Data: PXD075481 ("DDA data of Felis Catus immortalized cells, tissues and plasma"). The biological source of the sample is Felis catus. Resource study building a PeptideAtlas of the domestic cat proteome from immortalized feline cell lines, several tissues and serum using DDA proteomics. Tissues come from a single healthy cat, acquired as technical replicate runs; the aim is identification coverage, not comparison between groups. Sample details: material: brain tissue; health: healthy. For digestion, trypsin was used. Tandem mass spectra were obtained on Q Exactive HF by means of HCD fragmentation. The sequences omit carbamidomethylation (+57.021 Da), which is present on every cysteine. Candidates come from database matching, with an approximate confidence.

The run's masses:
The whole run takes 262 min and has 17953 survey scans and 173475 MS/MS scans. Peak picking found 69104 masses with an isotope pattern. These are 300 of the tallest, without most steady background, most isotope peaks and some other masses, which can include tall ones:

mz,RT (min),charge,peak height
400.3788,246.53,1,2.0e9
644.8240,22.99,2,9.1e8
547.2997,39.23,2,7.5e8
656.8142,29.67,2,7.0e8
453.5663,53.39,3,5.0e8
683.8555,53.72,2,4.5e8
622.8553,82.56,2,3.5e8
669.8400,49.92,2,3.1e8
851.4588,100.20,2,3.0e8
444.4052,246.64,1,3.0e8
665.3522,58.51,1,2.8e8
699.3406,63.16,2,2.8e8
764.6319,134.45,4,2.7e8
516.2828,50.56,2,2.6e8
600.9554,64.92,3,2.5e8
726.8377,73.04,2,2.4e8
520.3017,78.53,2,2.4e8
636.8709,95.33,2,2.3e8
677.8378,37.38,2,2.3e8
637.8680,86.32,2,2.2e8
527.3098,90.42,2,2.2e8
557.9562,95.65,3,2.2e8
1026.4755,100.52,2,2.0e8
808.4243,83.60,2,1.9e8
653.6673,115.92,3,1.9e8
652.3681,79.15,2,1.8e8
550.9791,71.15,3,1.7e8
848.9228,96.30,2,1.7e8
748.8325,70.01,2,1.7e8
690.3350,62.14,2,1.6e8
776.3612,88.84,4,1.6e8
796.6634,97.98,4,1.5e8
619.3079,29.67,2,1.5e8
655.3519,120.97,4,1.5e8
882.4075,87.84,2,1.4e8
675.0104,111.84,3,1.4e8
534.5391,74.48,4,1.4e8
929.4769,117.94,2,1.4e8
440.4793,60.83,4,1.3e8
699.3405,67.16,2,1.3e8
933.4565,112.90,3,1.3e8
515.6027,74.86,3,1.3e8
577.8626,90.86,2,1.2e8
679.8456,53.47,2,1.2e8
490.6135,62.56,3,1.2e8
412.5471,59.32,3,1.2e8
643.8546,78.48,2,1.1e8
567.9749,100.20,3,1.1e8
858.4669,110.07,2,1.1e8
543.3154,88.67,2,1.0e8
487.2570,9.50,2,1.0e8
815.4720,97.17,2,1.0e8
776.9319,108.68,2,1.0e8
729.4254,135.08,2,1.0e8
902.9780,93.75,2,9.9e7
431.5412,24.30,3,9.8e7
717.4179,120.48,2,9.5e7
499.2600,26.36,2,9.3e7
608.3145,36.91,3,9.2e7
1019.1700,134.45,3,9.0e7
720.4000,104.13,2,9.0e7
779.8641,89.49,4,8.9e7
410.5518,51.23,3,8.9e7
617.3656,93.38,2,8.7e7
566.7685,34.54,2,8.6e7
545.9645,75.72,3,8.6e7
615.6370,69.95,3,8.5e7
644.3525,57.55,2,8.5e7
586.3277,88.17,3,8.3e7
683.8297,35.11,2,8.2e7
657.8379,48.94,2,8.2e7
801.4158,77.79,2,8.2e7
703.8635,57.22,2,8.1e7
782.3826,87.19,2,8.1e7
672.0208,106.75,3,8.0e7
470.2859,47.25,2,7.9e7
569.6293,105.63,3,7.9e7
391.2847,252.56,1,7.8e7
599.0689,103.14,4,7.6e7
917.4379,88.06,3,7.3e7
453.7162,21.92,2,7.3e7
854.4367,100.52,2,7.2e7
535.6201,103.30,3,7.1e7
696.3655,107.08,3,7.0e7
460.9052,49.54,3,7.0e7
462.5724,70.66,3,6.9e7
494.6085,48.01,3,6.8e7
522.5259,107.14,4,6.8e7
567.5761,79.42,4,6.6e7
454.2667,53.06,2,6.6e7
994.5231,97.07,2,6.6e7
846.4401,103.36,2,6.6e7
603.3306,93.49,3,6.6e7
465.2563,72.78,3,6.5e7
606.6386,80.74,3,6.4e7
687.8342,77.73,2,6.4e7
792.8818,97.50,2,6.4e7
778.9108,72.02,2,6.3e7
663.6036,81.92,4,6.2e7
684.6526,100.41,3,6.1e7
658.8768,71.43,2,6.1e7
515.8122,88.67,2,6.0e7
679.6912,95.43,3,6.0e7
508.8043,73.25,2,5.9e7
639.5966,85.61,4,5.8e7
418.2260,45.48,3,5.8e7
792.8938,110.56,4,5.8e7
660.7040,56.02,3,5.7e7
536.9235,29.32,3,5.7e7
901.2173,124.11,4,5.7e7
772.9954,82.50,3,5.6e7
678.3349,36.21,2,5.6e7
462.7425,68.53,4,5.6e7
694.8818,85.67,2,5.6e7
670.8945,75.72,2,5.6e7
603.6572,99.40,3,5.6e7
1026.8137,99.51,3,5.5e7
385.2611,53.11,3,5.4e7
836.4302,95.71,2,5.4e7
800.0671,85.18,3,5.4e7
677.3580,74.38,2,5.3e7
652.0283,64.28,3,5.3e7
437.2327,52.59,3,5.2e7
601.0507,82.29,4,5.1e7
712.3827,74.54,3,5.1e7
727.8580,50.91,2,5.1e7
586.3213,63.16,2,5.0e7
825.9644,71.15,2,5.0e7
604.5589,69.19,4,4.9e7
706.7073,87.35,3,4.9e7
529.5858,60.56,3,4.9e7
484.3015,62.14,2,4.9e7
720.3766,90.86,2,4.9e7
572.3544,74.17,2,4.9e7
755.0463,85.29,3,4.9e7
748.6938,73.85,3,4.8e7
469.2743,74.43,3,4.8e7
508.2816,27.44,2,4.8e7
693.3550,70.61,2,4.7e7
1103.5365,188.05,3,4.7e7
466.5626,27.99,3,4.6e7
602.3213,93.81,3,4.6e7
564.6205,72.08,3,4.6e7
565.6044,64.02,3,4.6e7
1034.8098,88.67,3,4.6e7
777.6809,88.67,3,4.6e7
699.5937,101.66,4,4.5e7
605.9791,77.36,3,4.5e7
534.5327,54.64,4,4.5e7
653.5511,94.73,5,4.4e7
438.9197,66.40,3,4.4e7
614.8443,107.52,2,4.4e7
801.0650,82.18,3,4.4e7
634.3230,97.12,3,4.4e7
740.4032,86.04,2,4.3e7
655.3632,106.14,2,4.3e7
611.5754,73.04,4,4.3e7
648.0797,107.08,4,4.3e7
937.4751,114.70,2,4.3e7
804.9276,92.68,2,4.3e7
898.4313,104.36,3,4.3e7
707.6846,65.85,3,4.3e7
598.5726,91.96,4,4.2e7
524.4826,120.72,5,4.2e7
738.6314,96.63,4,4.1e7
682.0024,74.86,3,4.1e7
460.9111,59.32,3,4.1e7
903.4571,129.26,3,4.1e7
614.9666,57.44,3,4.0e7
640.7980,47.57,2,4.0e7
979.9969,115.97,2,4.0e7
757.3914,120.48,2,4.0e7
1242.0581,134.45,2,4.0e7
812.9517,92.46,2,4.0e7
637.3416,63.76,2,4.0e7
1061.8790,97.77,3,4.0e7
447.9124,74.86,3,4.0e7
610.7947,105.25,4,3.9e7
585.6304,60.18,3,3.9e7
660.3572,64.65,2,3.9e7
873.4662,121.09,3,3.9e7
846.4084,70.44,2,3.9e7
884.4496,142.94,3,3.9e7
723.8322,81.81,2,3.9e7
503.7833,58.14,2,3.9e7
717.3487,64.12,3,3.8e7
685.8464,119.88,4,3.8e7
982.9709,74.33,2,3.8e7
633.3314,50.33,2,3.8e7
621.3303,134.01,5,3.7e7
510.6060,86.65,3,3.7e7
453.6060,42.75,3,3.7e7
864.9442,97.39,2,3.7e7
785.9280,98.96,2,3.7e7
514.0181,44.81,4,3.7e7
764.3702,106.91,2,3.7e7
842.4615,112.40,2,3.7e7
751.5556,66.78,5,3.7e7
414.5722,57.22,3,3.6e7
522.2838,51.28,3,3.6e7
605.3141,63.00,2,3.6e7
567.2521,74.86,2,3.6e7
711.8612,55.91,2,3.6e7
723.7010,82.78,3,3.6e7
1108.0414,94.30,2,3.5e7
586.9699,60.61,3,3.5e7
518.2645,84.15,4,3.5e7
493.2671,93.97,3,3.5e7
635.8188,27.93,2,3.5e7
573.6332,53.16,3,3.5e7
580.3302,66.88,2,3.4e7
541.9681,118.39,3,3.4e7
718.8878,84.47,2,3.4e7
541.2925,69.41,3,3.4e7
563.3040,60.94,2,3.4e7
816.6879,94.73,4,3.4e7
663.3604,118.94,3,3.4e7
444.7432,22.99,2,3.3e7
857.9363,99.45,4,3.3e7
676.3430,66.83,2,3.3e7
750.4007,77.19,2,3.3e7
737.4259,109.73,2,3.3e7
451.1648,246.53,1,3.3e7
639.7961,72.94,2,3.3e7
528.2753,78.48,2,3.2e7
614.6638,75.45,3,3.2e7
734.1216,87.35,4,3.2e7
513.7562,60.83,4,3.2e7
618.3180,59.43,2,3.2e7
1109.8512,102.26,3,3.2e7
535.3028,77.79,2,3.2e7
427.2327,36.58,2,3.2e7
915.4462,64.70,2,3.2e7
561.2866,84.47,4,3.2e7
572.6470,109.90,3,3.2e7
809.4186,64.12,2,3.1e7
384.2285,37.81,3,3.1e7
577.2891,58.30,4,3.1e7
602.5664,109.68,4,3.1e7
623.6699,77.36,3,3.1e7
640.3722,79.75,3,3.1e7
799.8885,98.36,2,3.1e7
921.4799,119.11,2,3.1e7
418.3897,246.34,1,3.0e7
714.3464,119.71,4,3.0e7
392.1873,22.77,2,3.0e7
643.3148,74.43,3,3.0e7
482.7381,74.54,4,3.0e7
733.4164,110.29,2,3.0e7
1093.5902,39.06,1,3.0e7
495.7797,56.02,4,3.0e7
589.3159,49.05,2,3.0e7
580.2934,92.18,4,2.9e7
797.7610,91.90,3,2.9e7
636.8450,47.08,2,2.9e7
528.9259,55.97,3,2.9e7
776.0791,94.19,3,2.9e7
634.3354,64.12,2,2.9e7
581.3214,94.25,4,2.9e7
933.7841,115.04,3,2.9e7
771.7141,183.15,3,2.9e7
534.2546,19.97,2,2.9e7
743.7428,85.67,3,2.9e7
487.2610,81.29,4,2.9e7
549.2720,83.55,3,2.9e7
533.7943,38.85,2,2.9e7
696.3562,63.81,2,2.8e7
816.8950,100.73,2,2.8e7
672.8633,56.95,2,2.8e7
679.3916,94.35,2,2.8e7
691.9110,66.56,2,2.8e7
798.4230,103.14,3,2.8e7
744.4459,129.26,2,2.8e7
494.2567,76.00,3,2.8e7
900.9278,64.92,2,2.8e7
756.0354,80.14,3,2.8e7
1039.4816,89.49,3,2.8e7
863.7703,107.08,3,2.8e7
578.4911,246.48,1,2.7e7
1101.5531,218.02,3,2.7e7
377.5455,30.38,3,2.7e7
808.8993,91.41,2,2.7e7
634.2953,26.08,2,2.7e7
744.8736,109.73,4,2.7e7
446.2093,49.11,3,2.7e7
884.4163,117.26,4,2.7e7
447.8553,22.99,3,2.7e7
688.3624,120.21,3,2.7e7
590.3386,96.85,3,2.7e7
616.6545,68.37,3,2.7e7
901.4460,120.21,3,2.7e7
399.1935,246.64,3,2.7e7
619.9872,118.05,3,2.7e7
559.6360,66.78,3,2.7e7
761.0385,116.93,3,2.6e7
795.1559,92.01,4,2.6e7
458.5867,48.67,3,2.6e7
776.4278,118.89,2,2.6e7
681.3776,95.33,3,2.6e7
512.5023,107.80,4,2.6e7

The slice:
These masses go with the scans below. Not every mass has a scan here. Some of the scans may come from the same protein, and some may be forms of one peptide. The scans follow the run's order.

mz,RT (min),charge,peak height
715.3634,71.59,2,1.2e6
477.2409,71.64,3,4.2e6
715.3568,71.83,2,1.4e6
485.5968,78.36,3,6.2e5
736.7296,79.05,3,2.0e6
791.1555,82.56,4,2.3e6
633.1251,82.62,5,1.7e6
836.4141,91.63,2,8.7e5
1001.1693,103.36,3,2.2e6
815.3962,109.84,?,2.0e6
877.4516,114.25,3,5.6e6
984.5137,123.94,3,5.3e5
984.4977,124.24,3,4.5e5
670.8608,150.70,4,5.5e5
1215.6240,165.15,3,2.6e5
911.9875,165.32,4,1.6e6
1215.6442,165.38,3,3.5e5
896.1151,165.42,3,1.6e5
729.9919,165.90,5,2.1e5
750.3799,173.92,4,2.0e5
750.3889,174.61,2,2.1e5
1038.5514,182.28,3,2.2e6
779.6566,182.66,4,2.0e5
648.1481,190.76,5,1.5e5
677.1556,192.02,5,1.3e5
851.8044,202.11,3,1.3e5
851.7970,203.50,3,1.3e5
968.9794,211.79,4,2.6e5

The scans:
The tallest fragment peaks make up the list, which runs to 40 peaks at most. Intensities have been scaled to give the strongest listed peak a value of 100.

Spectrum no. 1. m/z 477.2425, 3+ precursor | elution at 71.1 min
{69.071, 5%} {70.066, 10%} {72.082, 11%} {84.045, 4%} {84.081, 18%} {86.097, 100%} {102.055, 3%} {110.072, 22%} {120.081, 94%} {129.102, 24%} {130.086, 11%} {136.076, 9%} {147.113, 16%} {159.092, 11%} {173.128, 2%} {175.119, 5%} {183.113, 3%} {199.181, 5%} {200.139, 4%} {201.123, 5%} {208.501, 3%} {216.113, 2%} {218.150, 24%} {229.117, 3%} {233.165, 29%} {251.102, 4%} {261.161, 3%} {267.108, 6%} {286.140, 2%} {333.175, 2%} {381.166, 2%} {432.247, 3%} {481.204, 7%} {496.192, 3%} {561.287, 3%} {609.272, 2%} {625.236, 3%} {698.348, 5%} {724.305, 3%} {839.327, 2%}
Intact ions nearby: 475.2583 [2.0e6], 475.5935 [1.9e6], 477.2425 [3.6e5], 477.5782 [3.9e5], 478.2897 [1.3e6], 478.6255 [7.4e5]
Assignment: FIIDGWHEVDAK (secure, 99%)
What each peak is:
147.113	y(1)
218.150	y(2)
333.175	y(3)
432.247	y(4)
561.287	y(5)
698.348	y(6)
261.161	b(2)
129.102	y(1)-H2O
130.086	y(1)-NH3
200.139	y(2)-H2O
201.123	y(2)-NH3
233.165	a(2)
229.117	internal ID
267.108	internal HE
286.140	internal IDG
381.166	internal GWH
481.204	internal HEVD
496.192	internal DGWH
72.082	Imm-V
84.045	Imm-E-H2O
84.081	Imm-K-NH3
86.097	Imm-L/I
102.055	Imm-E
110.072	Imm-H
120.081	Imm-F
159.092	Imm-W

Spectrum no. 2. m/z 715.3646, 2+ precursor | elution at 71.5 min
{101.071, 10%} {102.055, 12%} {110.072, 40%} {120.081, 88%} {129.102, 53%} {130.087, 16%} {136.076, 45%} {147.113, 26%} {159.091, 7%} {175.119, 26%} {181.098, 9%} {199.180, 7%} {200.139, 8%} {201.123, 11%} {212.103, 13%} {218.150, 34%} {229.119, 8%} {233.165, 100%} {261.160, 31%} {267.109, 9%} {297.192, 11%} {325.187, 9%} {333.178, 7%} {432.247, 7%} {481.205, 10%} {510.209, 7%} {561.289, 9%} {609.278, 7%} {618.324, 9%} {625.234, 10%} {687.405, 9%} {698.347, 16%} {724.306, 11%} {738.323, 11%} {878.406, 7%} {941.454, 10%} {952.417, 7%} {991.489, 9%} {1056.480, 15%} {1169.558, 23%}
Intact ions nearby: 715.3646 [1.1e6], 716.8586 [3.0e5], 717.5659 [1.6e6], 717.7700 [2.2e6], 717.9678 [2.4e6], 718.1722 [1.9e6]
Same neutral mass as scan 1, in a different charge state and at about the same time. The peaks in common include scan 1's b(2), y(1), y(2), y(3), y(4), y(5) and y(6).
Assignment: FIIDGWHEVDAK (secure, 99%)
What each peak is:
147.113	y(1)
218.150	y(2)
333.178	y(3)
432.247	y(4)
561.289	y(5)
698.347	y(6)
941.454	y(8)
1056.480	y(9)
1169.558	y(10)
261.160	b(2)
129.102	y(1)-H2O
130.087	y(1)-NH3
200.139	y(2)-H2O
201.123	y(2)-NH3
233.165	a(2)
229.119	internal ID
267.109	internal HE
481.205	internal HEVD
510.209	internal GWHE
102.055	Imm-E
110.072	Imm-H
120.081	Imm-F
159.091	Imm-W

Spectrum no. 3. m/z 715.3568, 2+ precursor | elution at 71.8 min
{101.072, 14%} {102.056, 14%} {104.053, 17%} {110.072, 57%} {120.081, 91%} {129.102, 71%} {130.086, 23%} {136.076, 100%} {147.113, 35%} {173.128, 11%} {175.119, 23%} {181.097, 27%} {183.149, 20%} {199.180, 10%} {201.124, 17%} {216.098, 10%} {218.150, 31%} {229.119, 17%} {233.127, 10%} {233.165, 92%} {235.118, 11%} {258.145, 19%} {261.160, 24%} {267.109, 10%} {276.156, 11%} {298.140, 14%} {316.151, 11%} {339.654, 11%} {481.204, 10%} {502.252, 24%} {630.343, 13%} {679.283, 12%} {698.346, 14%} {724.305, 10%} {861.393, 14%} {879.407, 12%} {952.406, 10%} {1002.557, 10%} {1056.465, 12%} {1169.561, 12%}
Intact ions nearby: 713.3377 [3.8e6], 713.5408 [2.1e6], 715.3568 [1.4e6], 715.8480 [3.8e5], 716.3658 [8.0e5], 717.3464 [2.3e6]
Same neutral mass as scan 1, in a different charge state. Recurring here: that scan's b(2), y(1), y(2) and y(6).
Assignment: FIIDGWHEVDAK (probable, 90%)
What each peak is:
147.113	y(1)
218.150	y(2)
698.346	y(6)
1056.465	y(9)
1169.561	y(10)
261.160	b(2)
129.102	y(1)-H2O
130.086	y(1)-NH3
201.124	y(2)-NH3
316.151	y(3)-NH3
233.165	a(2)
229.119	internal ID
267.109	internal HE
481.204	internal HEVD
102.056	Imm-E
110.072	Imm-H
120.081	Imm-F

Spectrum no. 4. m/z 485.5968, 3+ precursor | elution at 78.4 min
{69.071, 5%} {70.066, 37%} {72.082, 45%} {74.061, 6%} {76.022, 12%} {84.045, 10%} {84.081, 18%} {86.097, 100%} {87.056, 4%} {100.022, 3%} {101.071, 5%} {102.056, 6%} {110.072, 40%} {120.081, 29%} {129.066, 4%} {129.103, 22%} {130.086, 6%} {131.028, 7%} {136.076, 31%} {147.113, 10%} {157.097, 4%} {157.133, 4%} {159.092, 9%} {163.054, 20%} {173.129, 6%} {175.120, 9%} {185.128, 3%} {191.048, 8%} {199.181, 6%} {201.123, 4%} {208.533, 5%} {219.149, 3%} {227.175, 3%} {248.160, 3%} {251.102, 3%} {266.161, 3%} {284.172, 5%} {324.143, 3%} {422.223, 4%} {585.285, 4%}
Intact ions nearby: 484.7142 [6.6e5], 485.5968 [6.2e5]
Assignment: ESSIIGVALYSSTK (probable, 90%)
What each peak is:
147.113	y(1)
74.061	y(1)++
248.160	y(2)
422.223	y(4)
585.285	y(5)
129.103	y(1)-H2O
130.086	y(1)-NH3
159.092	y(3)-H2O++
102.056	a(1)
157.097	internal GV
157.133	internal AL-CO
173.129	internal SI-CO
185.128	internal AL
199.181	internal II-CO
201.123	internal SI
227.175	internal II
251.102	internal YS
72.082	Imm-V
84.045	Imm-E-H2O
84.081	Imm-K-NH3
86.097	Imm-L/I
136.076	Imm-Y

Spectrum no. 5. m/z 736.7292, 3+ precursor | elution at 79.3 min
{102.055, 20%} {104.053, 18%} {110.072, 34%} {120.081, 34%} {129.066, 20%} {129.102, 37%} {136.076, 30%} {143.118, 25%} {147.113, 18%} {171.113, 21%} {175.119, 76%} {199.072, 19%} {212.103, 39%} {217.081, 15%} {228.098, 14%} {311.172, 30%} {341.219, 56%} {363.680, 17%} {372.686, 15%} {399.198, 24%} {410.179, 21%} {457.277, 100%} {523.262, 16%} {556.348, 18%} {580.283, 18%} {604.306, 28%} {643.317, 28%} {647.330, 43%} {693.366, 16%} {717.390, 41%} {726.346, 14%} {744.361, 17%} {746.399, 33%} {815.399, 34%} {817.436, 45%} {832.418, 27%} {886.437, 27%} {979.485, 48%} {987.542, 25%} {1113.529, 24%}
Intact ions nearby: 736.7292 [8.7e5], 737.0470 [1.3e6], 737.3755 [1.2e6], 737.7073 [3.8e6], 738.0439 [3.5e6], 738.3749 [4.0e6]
Assignment: AGESVLVHGASGGVGLAVCQIAR (probable, 90%)
What each peak is:
175.119	y(1)
647.330	y(5)
746.399	y(6)
817.436	y(7)
987.542	y(9)
129.066	b(2)
341.219	internal VGLA
102.055	Imm-E
110.072	Imm-H

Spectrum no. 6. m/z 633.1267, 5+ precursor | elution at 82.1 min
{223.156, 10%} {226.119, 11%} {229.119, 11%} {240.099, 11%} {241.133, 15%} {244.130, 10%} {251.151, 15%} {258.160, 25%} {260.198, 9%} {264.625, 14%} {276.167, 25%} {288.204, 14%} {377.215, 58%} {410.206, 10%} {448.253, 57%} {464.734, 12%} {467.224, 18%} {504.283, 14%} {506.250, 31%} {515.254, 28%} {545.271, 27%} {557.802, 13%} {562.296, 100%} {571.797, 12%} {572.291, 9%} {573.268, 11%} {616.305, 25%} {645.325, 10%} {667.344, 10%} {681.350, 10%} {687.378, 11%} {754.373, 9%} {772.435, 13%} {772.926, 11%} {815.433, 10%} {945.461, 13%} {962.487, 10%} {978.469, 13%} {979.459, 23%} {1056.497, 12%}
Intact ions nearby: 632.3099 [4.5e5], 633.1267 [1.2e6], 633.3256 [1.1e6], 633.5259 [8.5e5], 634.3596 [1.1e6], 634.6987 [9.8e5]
Assignment: LDKFASEHTIFASNTSSLHITDIANATTR (probable, 90%)
What each peak is:
276.167	y(2)
377.215	y(3)
448.253	y(4)
562.296	y(5)
962.487	y(9)
572.291	y(16)+++
229.119	b(2)
504.283	b(4)
464.734	b(8)++
515.254	b(9)++
571.797	b(10)++
645.325	b(11)++
258.160	y(2)-H2O
545.271	y(5)-NH3
616.305	y(6)-NH3
945.461	y(9)-NH3
244.130	b(4)-NH3++
506.250	b(9)-H2O++
223.156	internal LH-CO
251.151	internal LH
467.224	internal HITD

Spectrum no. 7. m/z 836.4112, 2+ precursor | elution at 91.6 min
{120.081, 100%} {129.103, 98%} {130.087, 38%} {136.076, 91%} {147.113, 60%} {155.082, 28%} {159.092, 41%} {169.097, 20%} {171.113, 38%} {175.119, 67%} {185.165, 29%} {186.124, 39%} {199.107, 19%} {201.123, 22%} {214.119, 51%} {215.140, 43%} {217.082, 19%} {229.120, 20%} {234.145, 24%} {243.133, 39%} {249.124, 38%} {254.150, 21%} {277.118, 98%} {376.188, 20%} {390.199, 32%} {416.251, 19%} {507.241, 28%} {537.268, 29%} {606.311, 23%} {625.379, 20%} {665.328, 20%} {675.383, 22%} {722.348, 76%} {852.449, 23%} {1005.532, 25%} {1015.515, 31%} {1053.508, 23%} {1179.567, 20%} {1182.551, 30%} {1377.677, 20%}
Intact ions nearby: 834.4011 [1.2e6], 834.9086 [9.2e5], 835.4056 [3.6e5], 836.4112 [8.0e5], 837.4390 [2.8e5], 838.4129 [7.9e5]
Assignment: IENNWYFVVADSSK (secure, 99%)
What each peak is:
147.113	y(1)
234.145	y(2)
507.241	y(5)
606.311	y(6)
852.449	y(8)
1015.515	y(9)
243.133	b(2)
129.103	y(1)-H2O
130.087	y(1)-NH3
215.140	a(2)
120.081	Imm-F
136.076	Imm-Y
159.092	Imm-W

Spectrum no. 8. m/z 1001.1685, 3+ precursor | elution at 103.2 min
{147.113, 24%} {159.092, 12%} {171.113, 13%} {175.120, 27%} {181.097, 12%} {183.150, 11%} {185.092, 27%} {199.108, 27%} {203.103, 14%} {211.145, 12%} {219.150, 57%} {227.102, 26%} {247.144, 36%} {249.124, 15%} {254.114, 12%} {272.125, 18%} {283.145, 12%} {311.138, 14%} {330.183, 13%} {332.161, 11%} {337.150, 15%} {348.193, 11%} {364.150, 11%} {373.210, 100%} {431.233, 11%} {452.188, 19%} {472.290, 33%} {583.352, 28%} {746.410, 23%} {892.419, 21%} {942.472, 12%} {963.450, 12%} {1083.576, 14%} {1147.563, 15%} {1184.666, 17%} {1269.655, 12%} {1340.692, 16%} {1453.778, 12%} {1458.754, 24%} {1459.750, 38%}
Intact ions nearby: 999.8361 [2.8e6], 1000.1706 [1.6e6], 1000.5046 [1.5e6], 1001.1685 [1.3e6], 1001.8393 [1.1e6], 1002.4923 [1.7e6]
Assignment: VFTTSTISGGYAEYALAADHTVYPLPEK (probable, 90%)
What each peak is:
147.113	y(1)
373.210	y(3)
583.352	y(5)
746.410	y(6)
1083.576	y(9)
1269.655	y(11)
1340.692	y(12)
1453.778	y(13)
247.144	b(2)
348.193	b(3)
330.183	b(3)-H2O
431.233	b(4)-H2O
219.150	a(2)
183.150	internal PL-CO
185.092	internal TT-H2O
199.108	internal PE-CO
203.103	internal TT
211.145	internal PL
227.102	internal PE
249.124	internal FT
364.150	internal YAE

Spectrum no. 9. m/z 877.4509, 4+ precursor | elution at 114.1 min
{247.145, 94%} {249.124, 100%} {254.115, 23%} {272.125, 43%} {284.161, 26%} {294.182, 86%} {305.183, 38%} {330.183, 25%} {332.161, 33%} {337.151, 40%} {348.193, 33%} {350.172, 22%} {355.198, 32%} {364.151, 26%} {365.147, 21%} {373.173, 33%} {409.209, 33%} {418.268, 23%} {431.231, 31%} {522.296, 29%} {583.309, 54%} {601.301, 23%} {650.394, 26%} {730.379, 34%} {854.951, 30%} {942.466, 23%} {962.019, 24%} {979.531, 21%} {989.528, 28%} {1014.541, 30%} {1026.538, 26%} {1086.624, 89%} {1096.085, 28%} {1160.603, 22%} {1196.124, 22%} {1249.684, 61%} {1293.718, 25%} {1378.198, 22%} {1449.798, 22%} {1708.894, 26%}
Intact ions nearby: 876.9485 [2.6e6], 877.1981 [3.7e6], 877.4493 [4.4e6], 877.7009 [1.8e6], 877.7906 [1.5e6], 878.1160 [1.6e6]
Assignment: VFTTSTISGGYAEYALAADHTVYPLPEKLDFK via the M+2 peak (probable, 90%)
What each peak is:
294.182	y(2)
409.209	y(3)
522.296	y(4)
650.394	y(5)
1086.624	y(9)
1249.684	y(10)
1449.798	y(12)
1014.541	y(18)++
1096.085	y(19)++
1160.603	y(20)++
1196.124	y(21)++
1378.198	y(25)++
247.145	b(2)
348.193	b(3)
330.183	b(3)-H2O
431.231	b(4)-H2O
249.124	internal FT
332.161	internal FTT-H2O
350.172	internal FTT
355.198	internal PEK
364.151	internal YAE
365.147	internal SGGY
583.309	internal PEKLD
730.379	internal PEKLDF

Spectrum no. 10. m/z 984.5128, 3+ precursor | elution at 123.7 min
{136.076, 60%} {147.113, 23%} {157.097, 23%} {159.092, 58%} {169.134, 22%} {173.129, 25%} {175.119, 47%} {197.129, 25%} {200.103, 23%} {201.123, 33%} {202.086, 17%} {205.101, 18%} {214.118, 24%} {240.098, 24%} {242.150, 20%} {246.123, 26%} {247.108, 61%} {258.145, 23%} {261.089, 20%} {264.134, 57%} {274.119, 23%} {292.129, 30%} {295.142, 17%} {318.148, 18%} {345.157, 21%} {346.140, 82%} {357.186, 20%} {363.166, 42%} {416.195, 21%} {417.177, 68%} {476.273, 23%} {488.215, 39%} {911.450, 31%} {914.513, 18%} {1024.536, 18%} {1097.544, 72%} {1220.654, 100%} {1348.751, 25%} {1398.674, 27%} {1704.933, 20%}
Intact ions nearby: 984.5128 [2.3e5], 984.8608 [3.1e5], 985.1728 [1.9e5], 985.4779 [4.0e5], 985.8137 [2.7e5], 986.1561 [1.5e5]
Assignment: QYAAALQAGMEIGWLKPVIGSQYSLEK (probable, 90%)
What each peak is:
147.113	y(1)
476.273	y(4)
911.450	y(8)
1024.536	y(9)
1220.654	y(11)
1348.751	y(12)
1704.933	y(15)
292.129	b(2)
363.166	b(3)
258.145	y(2)-H2O
274.119	b(2)-H2O
345.157	b(3)-H2O
346.140	b(3)-NH3
416.195	b(4)-H2O
417.177	b(4)-NH3
488.215	b(5)-NH3
264.134	a(2)
169.134	internal PV-CO
173.129	internal SL-CO
197.129	internal PV
200.103	internal QA
201.123	internal SL
214.118	internal AAA
242.150	internal LQ
261.089	internal ME
136.076	Imm-Y
159.092	Imm-W

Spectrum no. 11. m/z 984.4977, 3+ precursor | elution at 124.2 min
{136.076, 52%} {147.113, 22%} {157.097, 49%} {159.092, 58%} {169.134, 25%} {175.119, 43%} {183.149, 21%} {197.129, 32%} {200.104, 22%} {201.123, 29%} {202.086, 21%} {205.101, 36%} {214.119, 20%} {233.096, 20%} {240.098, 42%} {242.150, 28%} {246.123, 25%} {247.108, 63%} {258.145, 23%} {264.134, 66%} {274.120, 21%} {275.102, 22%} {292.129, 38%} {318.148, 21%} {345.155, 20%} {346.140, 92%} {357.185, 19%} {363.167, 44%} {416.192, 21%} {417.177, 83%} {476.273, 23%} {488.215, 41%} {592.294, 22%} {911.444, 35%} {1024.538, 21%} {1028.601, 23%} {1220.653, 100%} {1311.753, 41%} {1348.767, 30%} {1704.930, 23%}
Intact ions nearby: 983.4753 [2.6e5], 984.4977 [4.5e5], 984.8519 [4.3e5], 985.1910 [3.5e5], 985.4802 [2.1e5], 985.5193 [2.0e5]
Same precursor as scan 10. Shared peaks include scan 10's b(3), y(1), y(4), y(8), y(9), y(11), y(12) and y(15).
Assignment: QYAAALQAGMEIGWLKPVIGSQYSLEK (probable, 90%)
What each peak is:
147.113	y(1)
476.273	y(4)
911.444	y(8)
1024.538	y(9)
1220.653	y(11)
1348.767	y(12)
1704.930	y(15)
292.129	b(2)
363.167	b(3)
258.145	y(2)-H2O
274.120	b(2)-H2O
275.102	b(2)-NH3
345.155	b(3)-H2O
346.140	b(3)-NH3
416.192	b(4)-H2O
417.177	b(4)-NH3
488.215	b(5)-NH3
264.134	a(2)
169.134	internal PV-CO
197.129	internal PV
200.104	internal QA
201.123	internal SL
214.119	internal AAA
242.150	internal LQ
136.076	Imm-Y
159.092	Imm-W

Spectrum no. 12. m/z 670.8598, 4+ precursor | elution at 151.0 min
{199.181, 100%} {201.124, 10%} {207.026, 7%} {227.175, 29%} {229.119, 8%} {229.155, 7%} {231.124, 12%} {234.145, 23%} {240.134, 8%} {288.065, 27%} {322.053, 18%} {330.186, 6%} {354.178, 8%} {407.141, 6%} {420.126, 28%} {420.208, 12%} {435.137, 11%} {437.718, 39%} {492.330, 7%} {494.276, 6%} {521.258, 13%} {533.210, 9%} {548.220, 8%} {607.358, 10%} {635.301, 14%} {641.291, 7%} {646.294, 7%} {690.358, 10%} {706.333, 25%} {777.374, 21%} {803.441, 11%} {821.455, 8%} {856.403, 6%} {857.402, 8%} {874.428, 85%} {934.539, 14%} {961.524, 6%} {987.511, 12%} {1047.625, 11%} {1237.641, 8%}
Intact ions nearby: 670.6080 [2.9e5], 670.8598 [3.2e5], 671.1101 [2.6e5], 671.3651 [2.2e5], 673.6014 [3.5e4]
Assignment: not identified

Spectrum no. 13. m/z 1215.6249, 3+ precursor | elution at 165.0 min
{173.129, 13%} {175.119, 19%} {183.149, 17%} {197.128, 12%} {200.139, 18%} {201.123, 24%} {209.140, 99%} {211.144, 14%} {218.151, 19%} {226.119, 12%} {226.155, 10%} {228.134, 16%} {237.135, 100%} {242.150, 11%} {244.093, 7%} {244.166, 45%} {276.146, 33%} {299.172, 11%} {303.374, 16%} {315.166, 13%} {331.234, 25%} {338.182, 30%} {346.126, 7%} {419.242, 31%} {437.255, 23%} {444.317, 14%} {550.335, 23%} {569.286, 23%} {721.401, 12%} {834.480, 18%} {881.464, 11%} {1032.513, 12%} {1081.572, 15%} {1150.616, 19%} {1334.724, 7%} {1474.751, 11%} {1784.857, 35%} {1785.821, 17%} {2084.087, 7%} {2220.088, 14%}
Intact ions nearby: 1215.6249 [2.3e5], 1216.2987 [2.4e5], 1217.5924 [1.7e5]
Assignment: HVTVIGGGLMGAGIAQVAAATGHTVMLVDQTEDILAK (probable, 90%)
What each peak is:
218.151	y(2)
331.234	y(3)
444.317	y(4)
1032.513	y(9)
2084.087	y(20)
237.135	b(2)
338.182	b(3)
437.255	b(4)
550.335	b(5)
721.401	b(8)
834.480	b(9)
1150.616	b(13)
1334.724	b(15)
200.139	y(2)-H2O
201.123	y(2)-NH3
419.242	b(4)-H2O
209.140	a(2)
228.134	internal QV
242.150	internal AGI
244.093	internal DQ
299.172	internal AQV
315.166	internal AAAT
346.126	internal TED

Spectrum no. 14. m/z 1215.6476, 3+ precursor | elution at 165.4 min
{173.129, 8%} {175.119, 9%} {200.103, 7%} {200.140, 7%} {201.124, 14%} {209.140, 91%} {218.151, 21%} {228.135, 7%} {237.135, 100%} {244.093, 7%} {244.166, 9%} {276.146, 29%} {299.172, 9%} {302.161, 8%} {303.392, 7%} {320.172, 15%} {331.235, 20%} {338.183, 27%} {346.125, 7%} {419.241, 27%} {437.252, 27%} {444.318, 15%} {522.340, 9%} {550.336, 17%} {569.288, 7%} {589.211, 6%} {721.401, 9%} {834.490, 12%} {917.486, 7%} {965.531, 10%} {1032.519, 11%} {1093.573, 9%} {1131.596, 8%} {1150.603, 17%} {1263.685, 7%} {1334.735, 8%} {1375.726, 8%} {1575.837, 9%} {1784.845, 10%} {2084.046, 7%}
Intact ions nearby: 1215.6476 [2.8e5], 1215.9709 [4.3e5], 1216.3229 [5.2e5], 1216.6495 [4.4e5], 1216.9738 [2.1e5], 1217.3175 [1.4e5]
The same precursor as scan 13 and at about the same time. Recurring here: scan 13's b(9), b(13), b(15), y(2), y(3), y(4), y(9) and y(20).
Assignment: HVTVIGGGLMGAGIAQVAAATGHTVMLVDQTEDILAK (secure, 99%)
What each peak is:
218.151	y(2)
331.235	y(3)
444.318	y(4)
917.486	y(8)
1032.519	y(9)
1131.596	y(10)
1375.726	y(12)
1575.837	y(14)
2084.046	y(20)
237.135	b(2)
338.183	b(3)
437.252	b(4)
550.336	b(5)
721.401	b(8)
834.490	b(9)
965.531	b(10)
1093.573	b(12)
1150.603	b(13)
1263.685	b(14)
1334.735	b(15)
200.140	y(2)-H2O
201.124	y(2)-NH3
320.172	b(3)-H2O
419.241	b(4)-H2O
209.140	a(2)
522.340	a(5)
200.103	internal AQ
228.135	internal QV
244.093	internal DQ
299.172	internal AQV
346.125	internal TED

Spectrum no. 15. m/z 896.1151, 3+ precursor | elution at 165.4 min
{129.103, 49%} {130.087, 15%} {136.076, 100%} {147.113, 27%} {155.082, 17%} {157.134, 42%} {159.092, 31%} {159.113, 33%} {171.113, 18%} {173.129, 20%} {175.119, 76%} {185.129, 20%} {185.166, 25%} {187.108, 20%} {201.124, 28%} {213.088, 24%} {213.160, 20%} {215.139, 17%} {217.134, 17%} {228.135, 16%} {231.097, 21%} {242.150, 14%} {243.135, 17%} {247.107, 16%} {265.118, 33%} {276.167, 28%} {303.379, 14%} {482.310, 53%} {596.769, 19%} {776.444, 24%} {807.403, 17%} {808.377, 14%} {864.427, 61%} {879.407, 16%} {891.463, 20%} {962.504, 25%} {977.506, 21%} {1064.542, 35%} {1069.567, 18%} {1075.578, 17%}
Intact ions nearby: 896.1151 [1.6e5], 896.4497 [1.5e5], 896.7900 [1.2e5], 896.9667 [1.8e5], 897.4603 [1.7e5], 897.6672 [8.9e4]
Assignment: AIPDMLHDVATETEVSLGSMLAETR (probable, 90%)
What each peak is:
175.119	y(1)
276.167	y(2)
807.403	y(7)
864.427	y(8)
977.506	y(9)
1064.542	y(10)
185.129	b(2)
157.134	a(2)

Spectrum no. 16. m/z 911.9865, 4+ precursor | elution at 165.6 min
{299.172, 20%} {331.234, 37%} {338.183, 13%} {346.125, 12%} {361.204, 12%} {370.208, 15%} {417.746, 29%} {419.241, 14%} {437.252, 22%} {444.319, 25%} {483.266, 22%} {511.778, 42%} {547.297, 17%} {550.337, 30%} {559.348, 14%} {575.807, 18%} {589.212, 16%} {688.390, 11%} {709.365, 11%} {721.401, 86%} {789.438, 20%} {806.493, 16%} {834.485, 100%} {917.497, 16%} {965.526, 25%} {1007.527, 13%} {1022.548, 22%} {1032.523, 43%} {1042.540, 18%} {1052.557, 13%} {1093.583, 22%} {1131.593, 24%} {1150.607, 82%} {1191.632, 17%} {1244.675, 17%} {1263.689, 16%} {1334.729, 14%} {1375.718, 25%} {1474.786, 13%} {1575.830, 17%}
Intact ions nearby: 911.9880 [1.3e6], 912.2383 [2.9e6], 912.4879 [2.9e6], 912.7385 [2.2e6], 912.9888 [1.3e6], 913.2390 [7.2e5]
Same neutral mass as scan 14, in a different charge state and at about the same time. The peaks in common include that scan's b(15), y(3), y(4), y(8), y(9), y(10), y(12) and y(14).
Assignment: HVTVIGGGLMGAGIAQVAAATGHTVMLVDQTEDILAK (secure, 99%)
What each peak is:
331.234	y(3)
444.319	y(4)
559.348	y(5)
688.390	y(6)
789.438	y(7)
917.497	y(8)
1032.523	y(9)
1131.593	y(10)
1244.675	y(11)
1375.718	y(12)
1474.786	y(13)
1575.830	y(14)
1042.540	y(20)++
1191.632	y(23)++
338.183	b(3)
437.252	b(4)
550.337	b(5)
721.401	b(8)
361.204	b(8)++
834.485	b(9)
417.746	b(9)++
965.526	b(10)
483.266	b(10)++
1022.548	b(11)
511.778	b(11)++
1093.583	b(12)
547.297	b(12)++
1150.607	b(13)
575.807	b(13)++
1263.689	b(14)
1334.729	b(15)
419.241	b(4)-H2O
806.493	a(9)
299.172	internal AQV
346.125	internal TED
370.208	internal GIAQ

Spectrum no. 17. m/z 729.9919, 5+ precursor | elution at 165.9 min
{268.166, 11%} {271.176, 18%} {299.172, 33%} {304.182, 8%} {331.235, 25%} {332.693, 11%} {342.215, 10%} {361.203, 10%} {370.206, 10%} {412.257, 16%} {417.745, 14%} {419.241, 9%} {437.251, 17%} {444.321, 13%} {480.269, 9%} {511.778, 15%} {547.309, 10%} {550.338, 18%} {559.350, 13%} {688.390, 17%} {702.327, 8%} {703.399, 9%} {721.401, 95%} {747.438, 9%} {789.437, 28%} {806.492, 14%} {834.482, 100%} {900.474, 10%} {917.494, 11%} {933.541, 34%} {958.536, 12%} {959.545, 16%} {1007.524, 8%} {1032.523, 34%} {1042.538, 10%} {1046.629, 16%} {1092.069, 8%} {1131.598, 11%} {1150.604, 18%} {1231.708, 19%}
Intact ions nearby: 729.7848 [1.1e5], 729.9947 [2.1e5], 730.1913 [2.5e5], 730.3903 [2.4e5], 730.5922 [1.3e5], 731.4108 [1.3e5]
Assignment: HVTVIGGGLMGAGIAQVAAATGHTVMLVDQTEDILAK via the M+1 peak (probable, 95%)
What each peak is:
331.235	y(3)
444.321	y(4)
559.350	y(5)
688.390	y(6)
789.437	y(7)
917.494	y(8)
1032.523	y(9)
1131.598	y(10)
1042.538	y(20)++
1092.069	y(21)++
437.251	b(4)
550.338	b(5)
304.182	b(6)++
332.693	b(7)++
721.401	b(8)
361.203	b(8)++
834.482	b(9)
417.745	b(9)++
511.778	b(11)++
1150.604	b(13)
900.474	y(8)-NH3
419.241	b(4)-H2O
806.492	a(9)
299.172	internal AQV
412.257	internal IAQV

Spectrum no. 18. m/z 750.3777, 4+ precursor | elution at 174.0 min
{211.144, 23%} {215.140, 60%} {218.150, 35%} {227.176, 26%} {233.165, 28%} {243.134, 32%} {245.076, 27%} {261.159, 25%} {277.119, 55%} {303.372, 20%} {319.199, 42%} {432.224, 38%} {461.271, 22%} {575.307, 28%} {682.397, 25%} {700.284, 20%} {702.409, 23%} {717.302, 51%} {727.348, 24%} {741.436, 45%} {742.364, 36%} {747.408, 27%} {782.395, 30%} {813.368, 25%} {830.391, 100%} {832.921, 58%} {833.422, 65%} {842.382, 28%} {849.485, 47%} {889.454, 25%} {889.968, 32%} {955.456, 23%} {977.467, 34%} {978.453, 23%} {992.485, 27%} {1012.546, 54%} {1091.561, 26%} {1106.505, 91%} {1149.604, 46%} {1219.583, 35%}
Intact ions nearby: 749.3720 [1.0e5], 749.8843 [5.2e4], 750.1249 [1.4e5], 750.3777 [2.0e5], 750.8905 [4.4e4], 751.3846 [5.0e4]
Assignment: KSEEENLFEIITADEVHYFLQAATAK via the M+2 peak (secure, 99%)
What each peak is:
218.150	y(2)
319.199	y(3)
461.271	y(5)
702.409	y(7)
849.485	y(8)
1012.546	y(9)
1149.604	y(10)
575.307	y(10)++
782.395	y(14)++
832.921	y(15)++
889.454	y(16)++
717.302	b(6)
830.391	b(7)
977.467	b(8)
1106.505	b(9)
1219.583	b(10)
700.284	b(6)-NH3
813.368	b(7)-NH3
215.140	internal IT
227.176	internal II
233.165	internal LF-CO
243.134	internal EI
245.076	internal DE
261.159	internal LF
277.119	internal FE
833.422	y(15)++ iso1

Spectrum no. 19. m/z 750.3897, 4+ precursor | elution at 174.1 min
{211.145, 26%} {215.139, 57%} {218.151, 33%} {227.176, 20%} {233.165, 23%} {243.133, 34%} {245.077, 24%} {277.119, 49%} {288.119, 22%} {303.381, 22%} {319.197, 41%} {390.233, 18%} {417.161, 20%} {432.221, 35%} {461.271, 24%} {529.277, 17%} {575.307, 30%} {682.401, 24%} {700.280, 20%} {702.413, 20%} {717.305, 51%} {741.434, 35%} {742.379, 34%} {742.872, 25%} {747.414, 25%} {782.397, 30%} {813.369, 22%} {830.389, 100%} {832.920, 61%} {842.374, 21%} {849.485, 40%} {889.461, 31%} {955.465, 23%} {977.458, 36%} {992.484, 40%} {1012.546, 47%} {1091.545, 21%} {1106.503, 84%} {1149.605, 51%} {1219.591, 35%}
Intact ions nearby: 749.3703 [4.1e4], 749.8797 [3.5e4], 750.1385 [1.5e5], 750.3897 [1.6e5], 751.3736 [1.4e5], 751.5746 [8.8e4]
Assignment: KSEEENLFEIITADEVHYFLQAATAK via the M+2 peak (secure, 99%)
What each peak is:
218.151	y(2)
319.197	y(3)
390.233	y(4)
461.271	y(5)
702.413	y(7)
849.485	y(8)
1012.546	y(9)
1149.605	y(10)
575.307	y(10)++
782.397	y(14)++
832.920	y(15)++
889.461	y(16)++
717.305	b(6)
830.389	b(7)
977.458	b(8)
1106.503	b(9)
1219.591	b(10)
700.280	b(6)-NH3
813.369	b(7)-NH3
215.139	internal IT
227.176	internal II
243.133	internal EI
245.077	internal DE
277.119	internal FE
288.119	internal TAD
417.161	internal TADE

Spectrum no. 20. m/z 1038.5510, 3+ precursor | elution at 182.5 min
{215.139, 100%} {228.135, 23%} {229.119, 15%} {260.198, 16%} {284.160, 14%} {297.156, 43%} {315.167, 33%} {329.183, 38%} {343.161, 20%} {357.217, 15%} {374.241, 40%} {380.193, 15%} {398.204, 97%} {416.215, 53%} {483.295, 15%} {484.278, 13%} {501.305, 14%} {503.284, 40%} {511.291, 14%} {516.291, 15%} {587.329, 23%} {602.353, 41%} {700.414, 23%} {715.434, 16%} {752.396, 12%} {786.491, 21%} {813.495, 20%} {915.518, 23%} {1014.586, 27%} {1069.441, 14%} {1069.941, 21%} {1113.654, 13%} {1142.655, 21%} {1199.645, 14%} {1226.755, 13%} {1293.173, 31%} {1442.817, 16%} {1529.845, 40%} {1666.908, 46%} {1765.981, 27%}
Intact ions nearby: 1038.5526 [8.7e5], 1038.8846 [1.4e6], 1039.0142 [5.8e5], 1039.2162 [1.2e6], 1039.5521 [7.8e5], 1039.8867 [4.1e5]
Assignment: TLNSISTSTDAASVVHSTDLVVEAIVENLK (secure, 99%)
What each peak is:
260.198	y(2)
374.241	y(3)
503.284	y(4)
602.353	y(5)
715.434	y(6)
915.518	y(8)
1014.586	y(9)
1113.654	y(10)
1442.817	y(13)
1529.845	y(14)
1666.908	y(15)
1765.981	y(16)
1293.173	y(25)++
215.139	b(2)
329.183	b(3)
416.215	b(4)
357.217	y(3)-NH3
398.204	b(4)-H2O
511.291	b(5)-H2O
228.135	internal LN
229.119	internal DL
297.156	internal LNS-H2O
315.167	internal LNS
343.161	internal VEN

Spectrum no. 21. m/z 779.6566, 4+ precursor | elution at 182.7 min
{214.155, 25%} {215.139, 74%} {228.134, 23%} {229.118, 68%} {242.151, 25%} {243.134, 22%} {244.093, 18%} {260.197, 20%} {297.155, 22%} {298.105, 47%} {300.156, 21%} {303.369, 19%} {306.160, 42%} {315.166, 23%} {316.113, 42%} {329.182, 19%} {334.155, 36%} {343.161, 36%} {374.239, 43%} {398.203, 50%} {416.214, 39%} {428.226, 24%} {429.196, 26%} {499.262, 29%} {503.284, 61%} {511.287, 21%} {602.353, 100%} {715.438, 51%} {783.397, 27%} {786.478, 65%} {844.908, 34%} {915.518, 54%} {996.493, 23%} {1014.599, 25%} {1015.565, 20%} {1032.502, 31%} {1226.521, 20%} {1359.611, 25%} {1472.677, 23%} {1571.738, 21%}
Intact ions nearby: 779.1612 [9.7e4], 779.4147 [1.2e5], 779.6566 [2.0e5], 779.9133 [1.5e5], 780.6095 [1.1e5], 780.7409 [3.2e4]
Assignment: TLNSISTSTDAASVVHSTDLVVEAIVENLK via the M+2 peak (probable, 90%)
What each peak is:
260.197	y(2)
374.239	y(3)
503.284	y(4)
602.353	y(5)
715.438	y(6)
786.478	y(7)
915.518	y(8)
1014.599	y(9)
215.139	b(2)
329.182	b(3)
416.214	b(4)
398.203	b(4)-H2O
511.287	b(5)-H2O
228.134	internal LN
229.118	internal DL
244.093	internal EN
297.155	internal LNS-H2O
300.156	internal VEA
315.166	internal LNS
343.161	internal VEN

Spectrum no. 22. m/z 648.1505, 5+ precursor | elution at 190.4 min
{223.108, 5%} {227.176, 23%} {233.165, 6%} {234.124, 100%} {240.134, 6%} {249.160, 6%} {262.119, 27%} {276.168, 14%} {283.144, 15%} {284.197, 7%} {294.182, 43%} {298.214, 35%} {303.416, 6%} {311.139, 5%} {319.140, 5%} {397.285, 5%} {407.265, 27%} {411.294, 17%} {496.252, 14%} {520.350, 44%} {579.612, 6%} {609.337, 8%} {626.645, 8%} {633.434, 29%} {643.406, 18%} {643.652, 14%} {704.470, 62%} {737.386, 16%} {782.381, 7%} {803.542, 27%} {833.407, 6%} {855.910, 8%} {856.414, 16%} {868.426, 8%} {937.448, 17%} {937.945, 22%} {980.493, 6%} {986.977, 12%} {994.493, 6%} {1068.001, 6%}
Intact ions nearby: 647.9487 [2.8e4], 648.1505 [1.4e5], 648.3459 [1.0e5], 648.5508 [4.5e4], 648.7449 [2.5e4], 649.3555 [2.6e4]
Assignment: NFGSYVTHETKHFIYFYLGQVAILLFK via the M+1 peak (probable, 85%) / none of these (outside chance, 15%)
What each peak is:
294.182	y(2)
407.265	y(3)
520.350	y(4)
633.434	y(5)
704.470	y(6)
803.542	y(7)
262.119	b(2)
319.140	b(3)
1068.001	b(17)++
868.426	b(22)+++
234.124	a(2)
227.176	internal IL
283.144	internal YF-CO
284.197	internal VAI
298.214	internal AIL
311.139	internal YF
397.285	internal VAIL
411.294	internal AILL
496.252	internal HETK

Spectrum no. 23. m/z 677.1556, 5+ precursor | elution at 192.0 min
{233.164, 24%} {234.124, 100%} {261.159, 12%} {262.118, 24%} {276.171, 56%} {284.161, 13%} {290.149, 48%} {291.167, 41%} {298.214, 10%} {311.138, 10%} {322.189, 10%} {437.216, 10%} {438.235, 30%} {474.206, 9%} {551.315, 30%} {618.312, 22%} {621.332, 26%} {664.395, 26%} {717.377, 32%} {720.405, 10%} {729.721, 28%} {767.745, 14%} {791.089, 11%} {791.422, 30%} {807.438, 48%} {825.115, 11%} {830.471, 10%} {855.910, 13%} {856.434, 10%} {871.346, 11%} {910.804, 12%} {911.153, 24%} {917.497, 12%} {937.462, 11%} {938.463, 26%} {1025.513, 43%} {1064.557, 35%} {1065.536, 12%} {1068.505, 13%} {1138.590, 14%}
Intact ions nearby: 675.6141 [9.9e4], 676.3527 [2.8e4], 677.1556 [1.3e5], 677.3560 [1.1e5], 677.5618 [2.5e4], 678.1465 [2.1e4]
Assignment: NFGSYVTHETKHFIYFYLGQVAILLFKSG via the M+2 peak (uncertain, 40%) / NFGSYVTHETKHFIYFYLGQ(deam)VAILLFKSG via the M+1 peak (outside chance, 10%) / N(deam)FGSYVTHETKHFIYFYLGQVAILLFKSG via the M+1 peak (outside chance, 10%) / none of these (uncertain, 40%)
What each peak is, assuming the first:
291.167	y(3)
438.235	y(4)
551.315	y(5)
664.395	y(6)
262.118	b(2)
234.124	a(2)

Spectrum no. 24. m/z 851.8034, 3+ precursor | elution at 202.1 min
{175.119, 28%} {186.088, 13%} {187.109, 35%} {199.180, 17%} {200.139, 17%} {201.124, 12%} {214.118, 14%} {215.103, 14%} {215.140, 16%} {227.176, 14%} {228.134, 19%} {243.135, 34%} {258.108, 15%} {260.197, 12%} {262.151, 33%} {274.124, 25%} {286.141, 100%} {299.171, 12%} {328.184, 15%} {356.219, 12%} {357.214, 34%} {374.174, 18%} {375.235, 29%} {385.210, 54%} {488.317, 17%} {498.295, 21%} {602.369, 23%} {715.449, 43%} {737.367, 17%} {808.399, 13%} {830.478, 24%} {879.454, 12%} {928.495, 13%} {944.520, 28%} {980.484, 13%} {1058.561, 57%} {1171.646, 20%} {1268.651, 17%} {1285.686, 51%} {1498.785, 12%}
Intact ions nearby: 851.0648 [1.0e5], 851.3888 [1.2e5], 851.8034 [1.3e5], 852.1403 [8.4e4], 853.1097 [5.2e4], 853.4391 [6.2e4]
Assignment: GIDVIIEMLANVNLNNDLNLLSR (secure, 99%)
What each peak is:
175.119	y(1)
262.151	y(2)
375.235	y(3)
488.317	y(4)
602.369	y(5)
715.449	y(6)
830.478	y(7)
944.520	y(8)
1058.561	y(9)
1171.646	y(10)
1285.686	y(11)
1498.785	y(13)
286.141	b(3)
385.210	b(4)
498.295	b(5)
1268.651	y(11)-NH3
357.214	a(4)
186.088	internal AN
187.109	internal DV-CO
199.180	internal II-CO
200.139	internal NL-CO
201.124	internal LS
214.118	internal NV
215.103	internal DV
215.140	internal IE-CO
227.176	internal II
228.134	internal NL
243.135	internal IE
299.171	internal LAN
356.219	internal IIE
374.174	internal IEM

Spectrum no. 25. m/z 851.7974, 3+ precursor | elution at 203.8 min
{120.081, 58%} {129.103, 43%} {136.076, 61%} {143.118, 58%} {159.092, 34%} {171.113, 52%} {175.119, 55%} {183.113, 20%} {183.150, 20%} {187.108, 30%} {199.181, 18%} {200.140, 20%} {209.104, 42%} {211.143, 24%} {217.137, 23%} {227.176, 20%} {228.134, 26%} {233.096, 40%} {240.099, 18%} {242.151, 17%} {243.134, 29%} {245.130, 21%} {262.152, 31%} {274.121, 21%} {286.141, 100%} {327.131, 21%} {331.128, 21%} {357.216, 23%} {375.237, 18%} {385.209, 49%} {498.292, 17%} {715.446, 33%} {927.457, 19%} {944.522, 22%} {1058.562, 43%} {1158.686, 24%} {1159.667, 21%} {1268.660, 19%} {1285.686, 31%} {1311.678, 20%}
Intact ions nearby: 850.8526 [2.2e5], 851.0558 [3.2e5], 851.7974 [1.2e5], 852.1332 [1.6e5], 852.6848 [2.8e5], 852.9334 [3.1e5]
Same precursor as scan 24, but 2 min later. Shared peaks include that scan's b(5), y(1), y(2), y(3), y(6), y(8), y(9) and y(11).
Assignment: GIDVIIEMLANVNLNNDLNLLSR (secure, 99%)
What each peak is:
175.119	y(1)
262.152	y(2)
375.237	y(3)
715.446	y(6)
944.522	y(8)
1058.562	y(9)
1285.686	y(11)
171.113	b(2)
286.141	b(3)
385.209	b(4)
498.292	b(5)
1268.660	y(11)-NH3
143.118	a(2)
357.216	a(4)
199.181	internal II-CO
200.140	internal NL-CO
227.176	internal II
228.134	internal NL
243.134	internal IE

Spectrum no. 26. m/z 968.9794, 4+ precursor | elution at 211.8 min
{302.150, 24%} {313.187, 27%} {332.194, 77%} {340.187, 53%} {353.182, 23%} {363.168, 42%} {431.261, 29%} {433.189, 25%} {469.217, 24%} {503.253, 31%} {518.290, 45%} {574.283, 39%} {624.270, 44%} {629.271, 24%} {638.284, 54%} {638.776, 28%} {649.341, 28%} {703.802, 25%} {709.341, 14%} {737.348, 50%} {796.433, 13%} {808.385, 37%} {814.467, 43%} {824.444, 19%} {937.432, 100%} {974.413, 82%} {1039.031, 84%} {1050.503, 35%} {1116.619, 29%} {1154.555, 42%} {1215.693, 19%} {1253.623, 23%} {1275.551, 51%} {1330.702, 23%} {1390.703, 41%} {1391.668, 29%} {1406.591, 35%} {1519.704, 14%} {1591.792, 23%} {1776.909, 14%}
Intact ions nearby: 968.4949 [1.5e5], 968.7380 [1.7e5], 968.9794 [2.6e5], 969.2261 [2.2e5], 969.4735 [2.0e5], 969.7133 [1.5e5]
Assignment: VMSMTHTGEPGFMLYIPIEYALHVYNEVMSVGQK via the M+1 peak (probable, 90%)
What each peak is:
332.194	y(3)
431.261	y(4)
518.290	y(5)
649.341	y(6)
1154.555	y(10)
1253.623	y(11)
1390.703	y(12)
1039.031	y(18)++
974.413	b(9)
1275.551	b(12)
638.284	b(12)++
1406.591	b(13)
703.802	b(13)++
1519.704	b(14)
629.271	b(12)-H2O++
302.150	internal PGF
340.187	internal PIE
433.189	internal PGFM
503.253	internal PIEY
709.341	internal PGFMLY

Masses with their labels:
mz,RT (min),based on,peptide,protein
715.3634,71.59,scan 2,FIIDGWHEVDAK,HADH
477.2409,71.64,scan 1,FIIDGWHEVDAK,HADH
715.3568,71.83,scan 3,FIIDGWHEVDAK,HADH
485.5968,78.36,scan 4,ESSIIGVALYSSTK,CRYZ
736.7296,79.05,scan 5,AGESVLVHGASGGVGLAVCQIAR,CRYZ
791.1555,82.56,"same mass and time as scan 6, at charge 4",LDKFASEHTIFASNTSSLHITDIANATTR,HADH
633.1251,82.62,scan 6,LDKFASEHTIFASNTSSLHITDIANATTR,HADH
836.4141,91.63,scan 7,IENNWYFVVADSSK,LGI1
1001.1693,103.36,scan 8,VFTTSTISGGYAEYALAADHTVYPLPEK,CRYZ
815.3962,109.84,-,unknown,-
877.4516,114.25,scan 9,VFTTSTISGGYAEYALAADHTVYPLPEKLDFK via the M+2 peak,CRYZ
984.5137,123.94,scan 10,QYAAALQAGMEIGWLKPVIGSQYSLEK,CRYZ
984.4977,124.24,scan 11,QYAAALQAGMEIGWLKPVIGSQYSLEK,CRYZ
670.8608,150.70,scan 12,unknown,-
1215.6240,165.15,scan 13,HVTVIGGGLMGAGIAQVAAATGHTVMLVDQTEDILAK,HADH
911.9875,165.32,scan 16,HVTVIGGGLMGAGIAQVAAATGHTVMLVDQTEDILAK,HADH
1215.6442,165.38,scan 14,HVTVIGGGLMGAGIAQVAAATGHTVMLVDQTEDILAK,HADH
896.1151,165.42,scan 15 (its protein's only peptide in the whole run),AIPDMLHDVATETEVSLGSMLAETR,TDRKH (rests on one peptide)
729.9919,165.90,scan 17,HVTVIGGGLMGAGIAQVAAATGHTVMLVDQTEDILAK via the M+1 peak,HADH
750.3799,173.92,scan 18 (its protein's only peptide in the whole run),KSEEENLFEIITADEVHYFLQAATAK via the M+2 peak,PLEK (rests on one peptide)
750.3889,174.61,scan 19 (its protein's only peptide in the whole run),KSEEENLFEIITADEVHYFLQAATAK via the M+2 peak,PLEK (rests on one peptide)
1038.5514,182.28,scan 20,TLNSISTSTDAASVVHSTDLVVEAIVENLK,HADH
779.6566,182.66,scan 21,TLNSISTSTDAASVVHSTDLVVEAIVENLK via the M+2 peak,HADH
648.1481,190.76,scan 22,NFGSYVTHETKHFIYFYLGQVAILLFK via the M+1 peak,Dynein light chain (A0ABI7ZLH7)
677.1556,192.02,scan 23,NFGSYVTHETKHFIYFYLGQVAILLFKSG via the M+2 peak (only a guess),"Dynein light chain (A0ABI7ZLH7), if the peptide is right"
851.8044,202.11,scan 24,GIDVIIEMLANVNLNNDLNLLSR,CRYZ
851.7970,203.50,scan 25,GIDVIIEMLANVNLNNDLNLLSR,CRYZ
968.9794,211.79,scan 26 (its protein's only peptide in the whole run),VMSMTHTGEPGFMLYIPIEYALHVYNEVMSVGQK via the M+1 peak,PDPR (rests on one peptide)

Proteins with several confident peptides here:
- Scans 1, 2, 3, 6, 13, 14, 16, 17, 20 and 21: 4 peptides of 3-hydroxyacyl-CoA dehydrogenase (HADH, A0ABI7YC58). These scans cover residues 29-65, 96-125, 134-162 and 272-283 of its 314 residues.
- Scans 4, 5, 8, 9, 10, 11, 24 and 25: 6 peptides of Enoyl reductase (ER) domain-containing protein (CRYZ, A0ABI7XTE9). These scans cover residues 114-145, 169-191, 238-260, 284-297 and 302-328 of its 351 residues.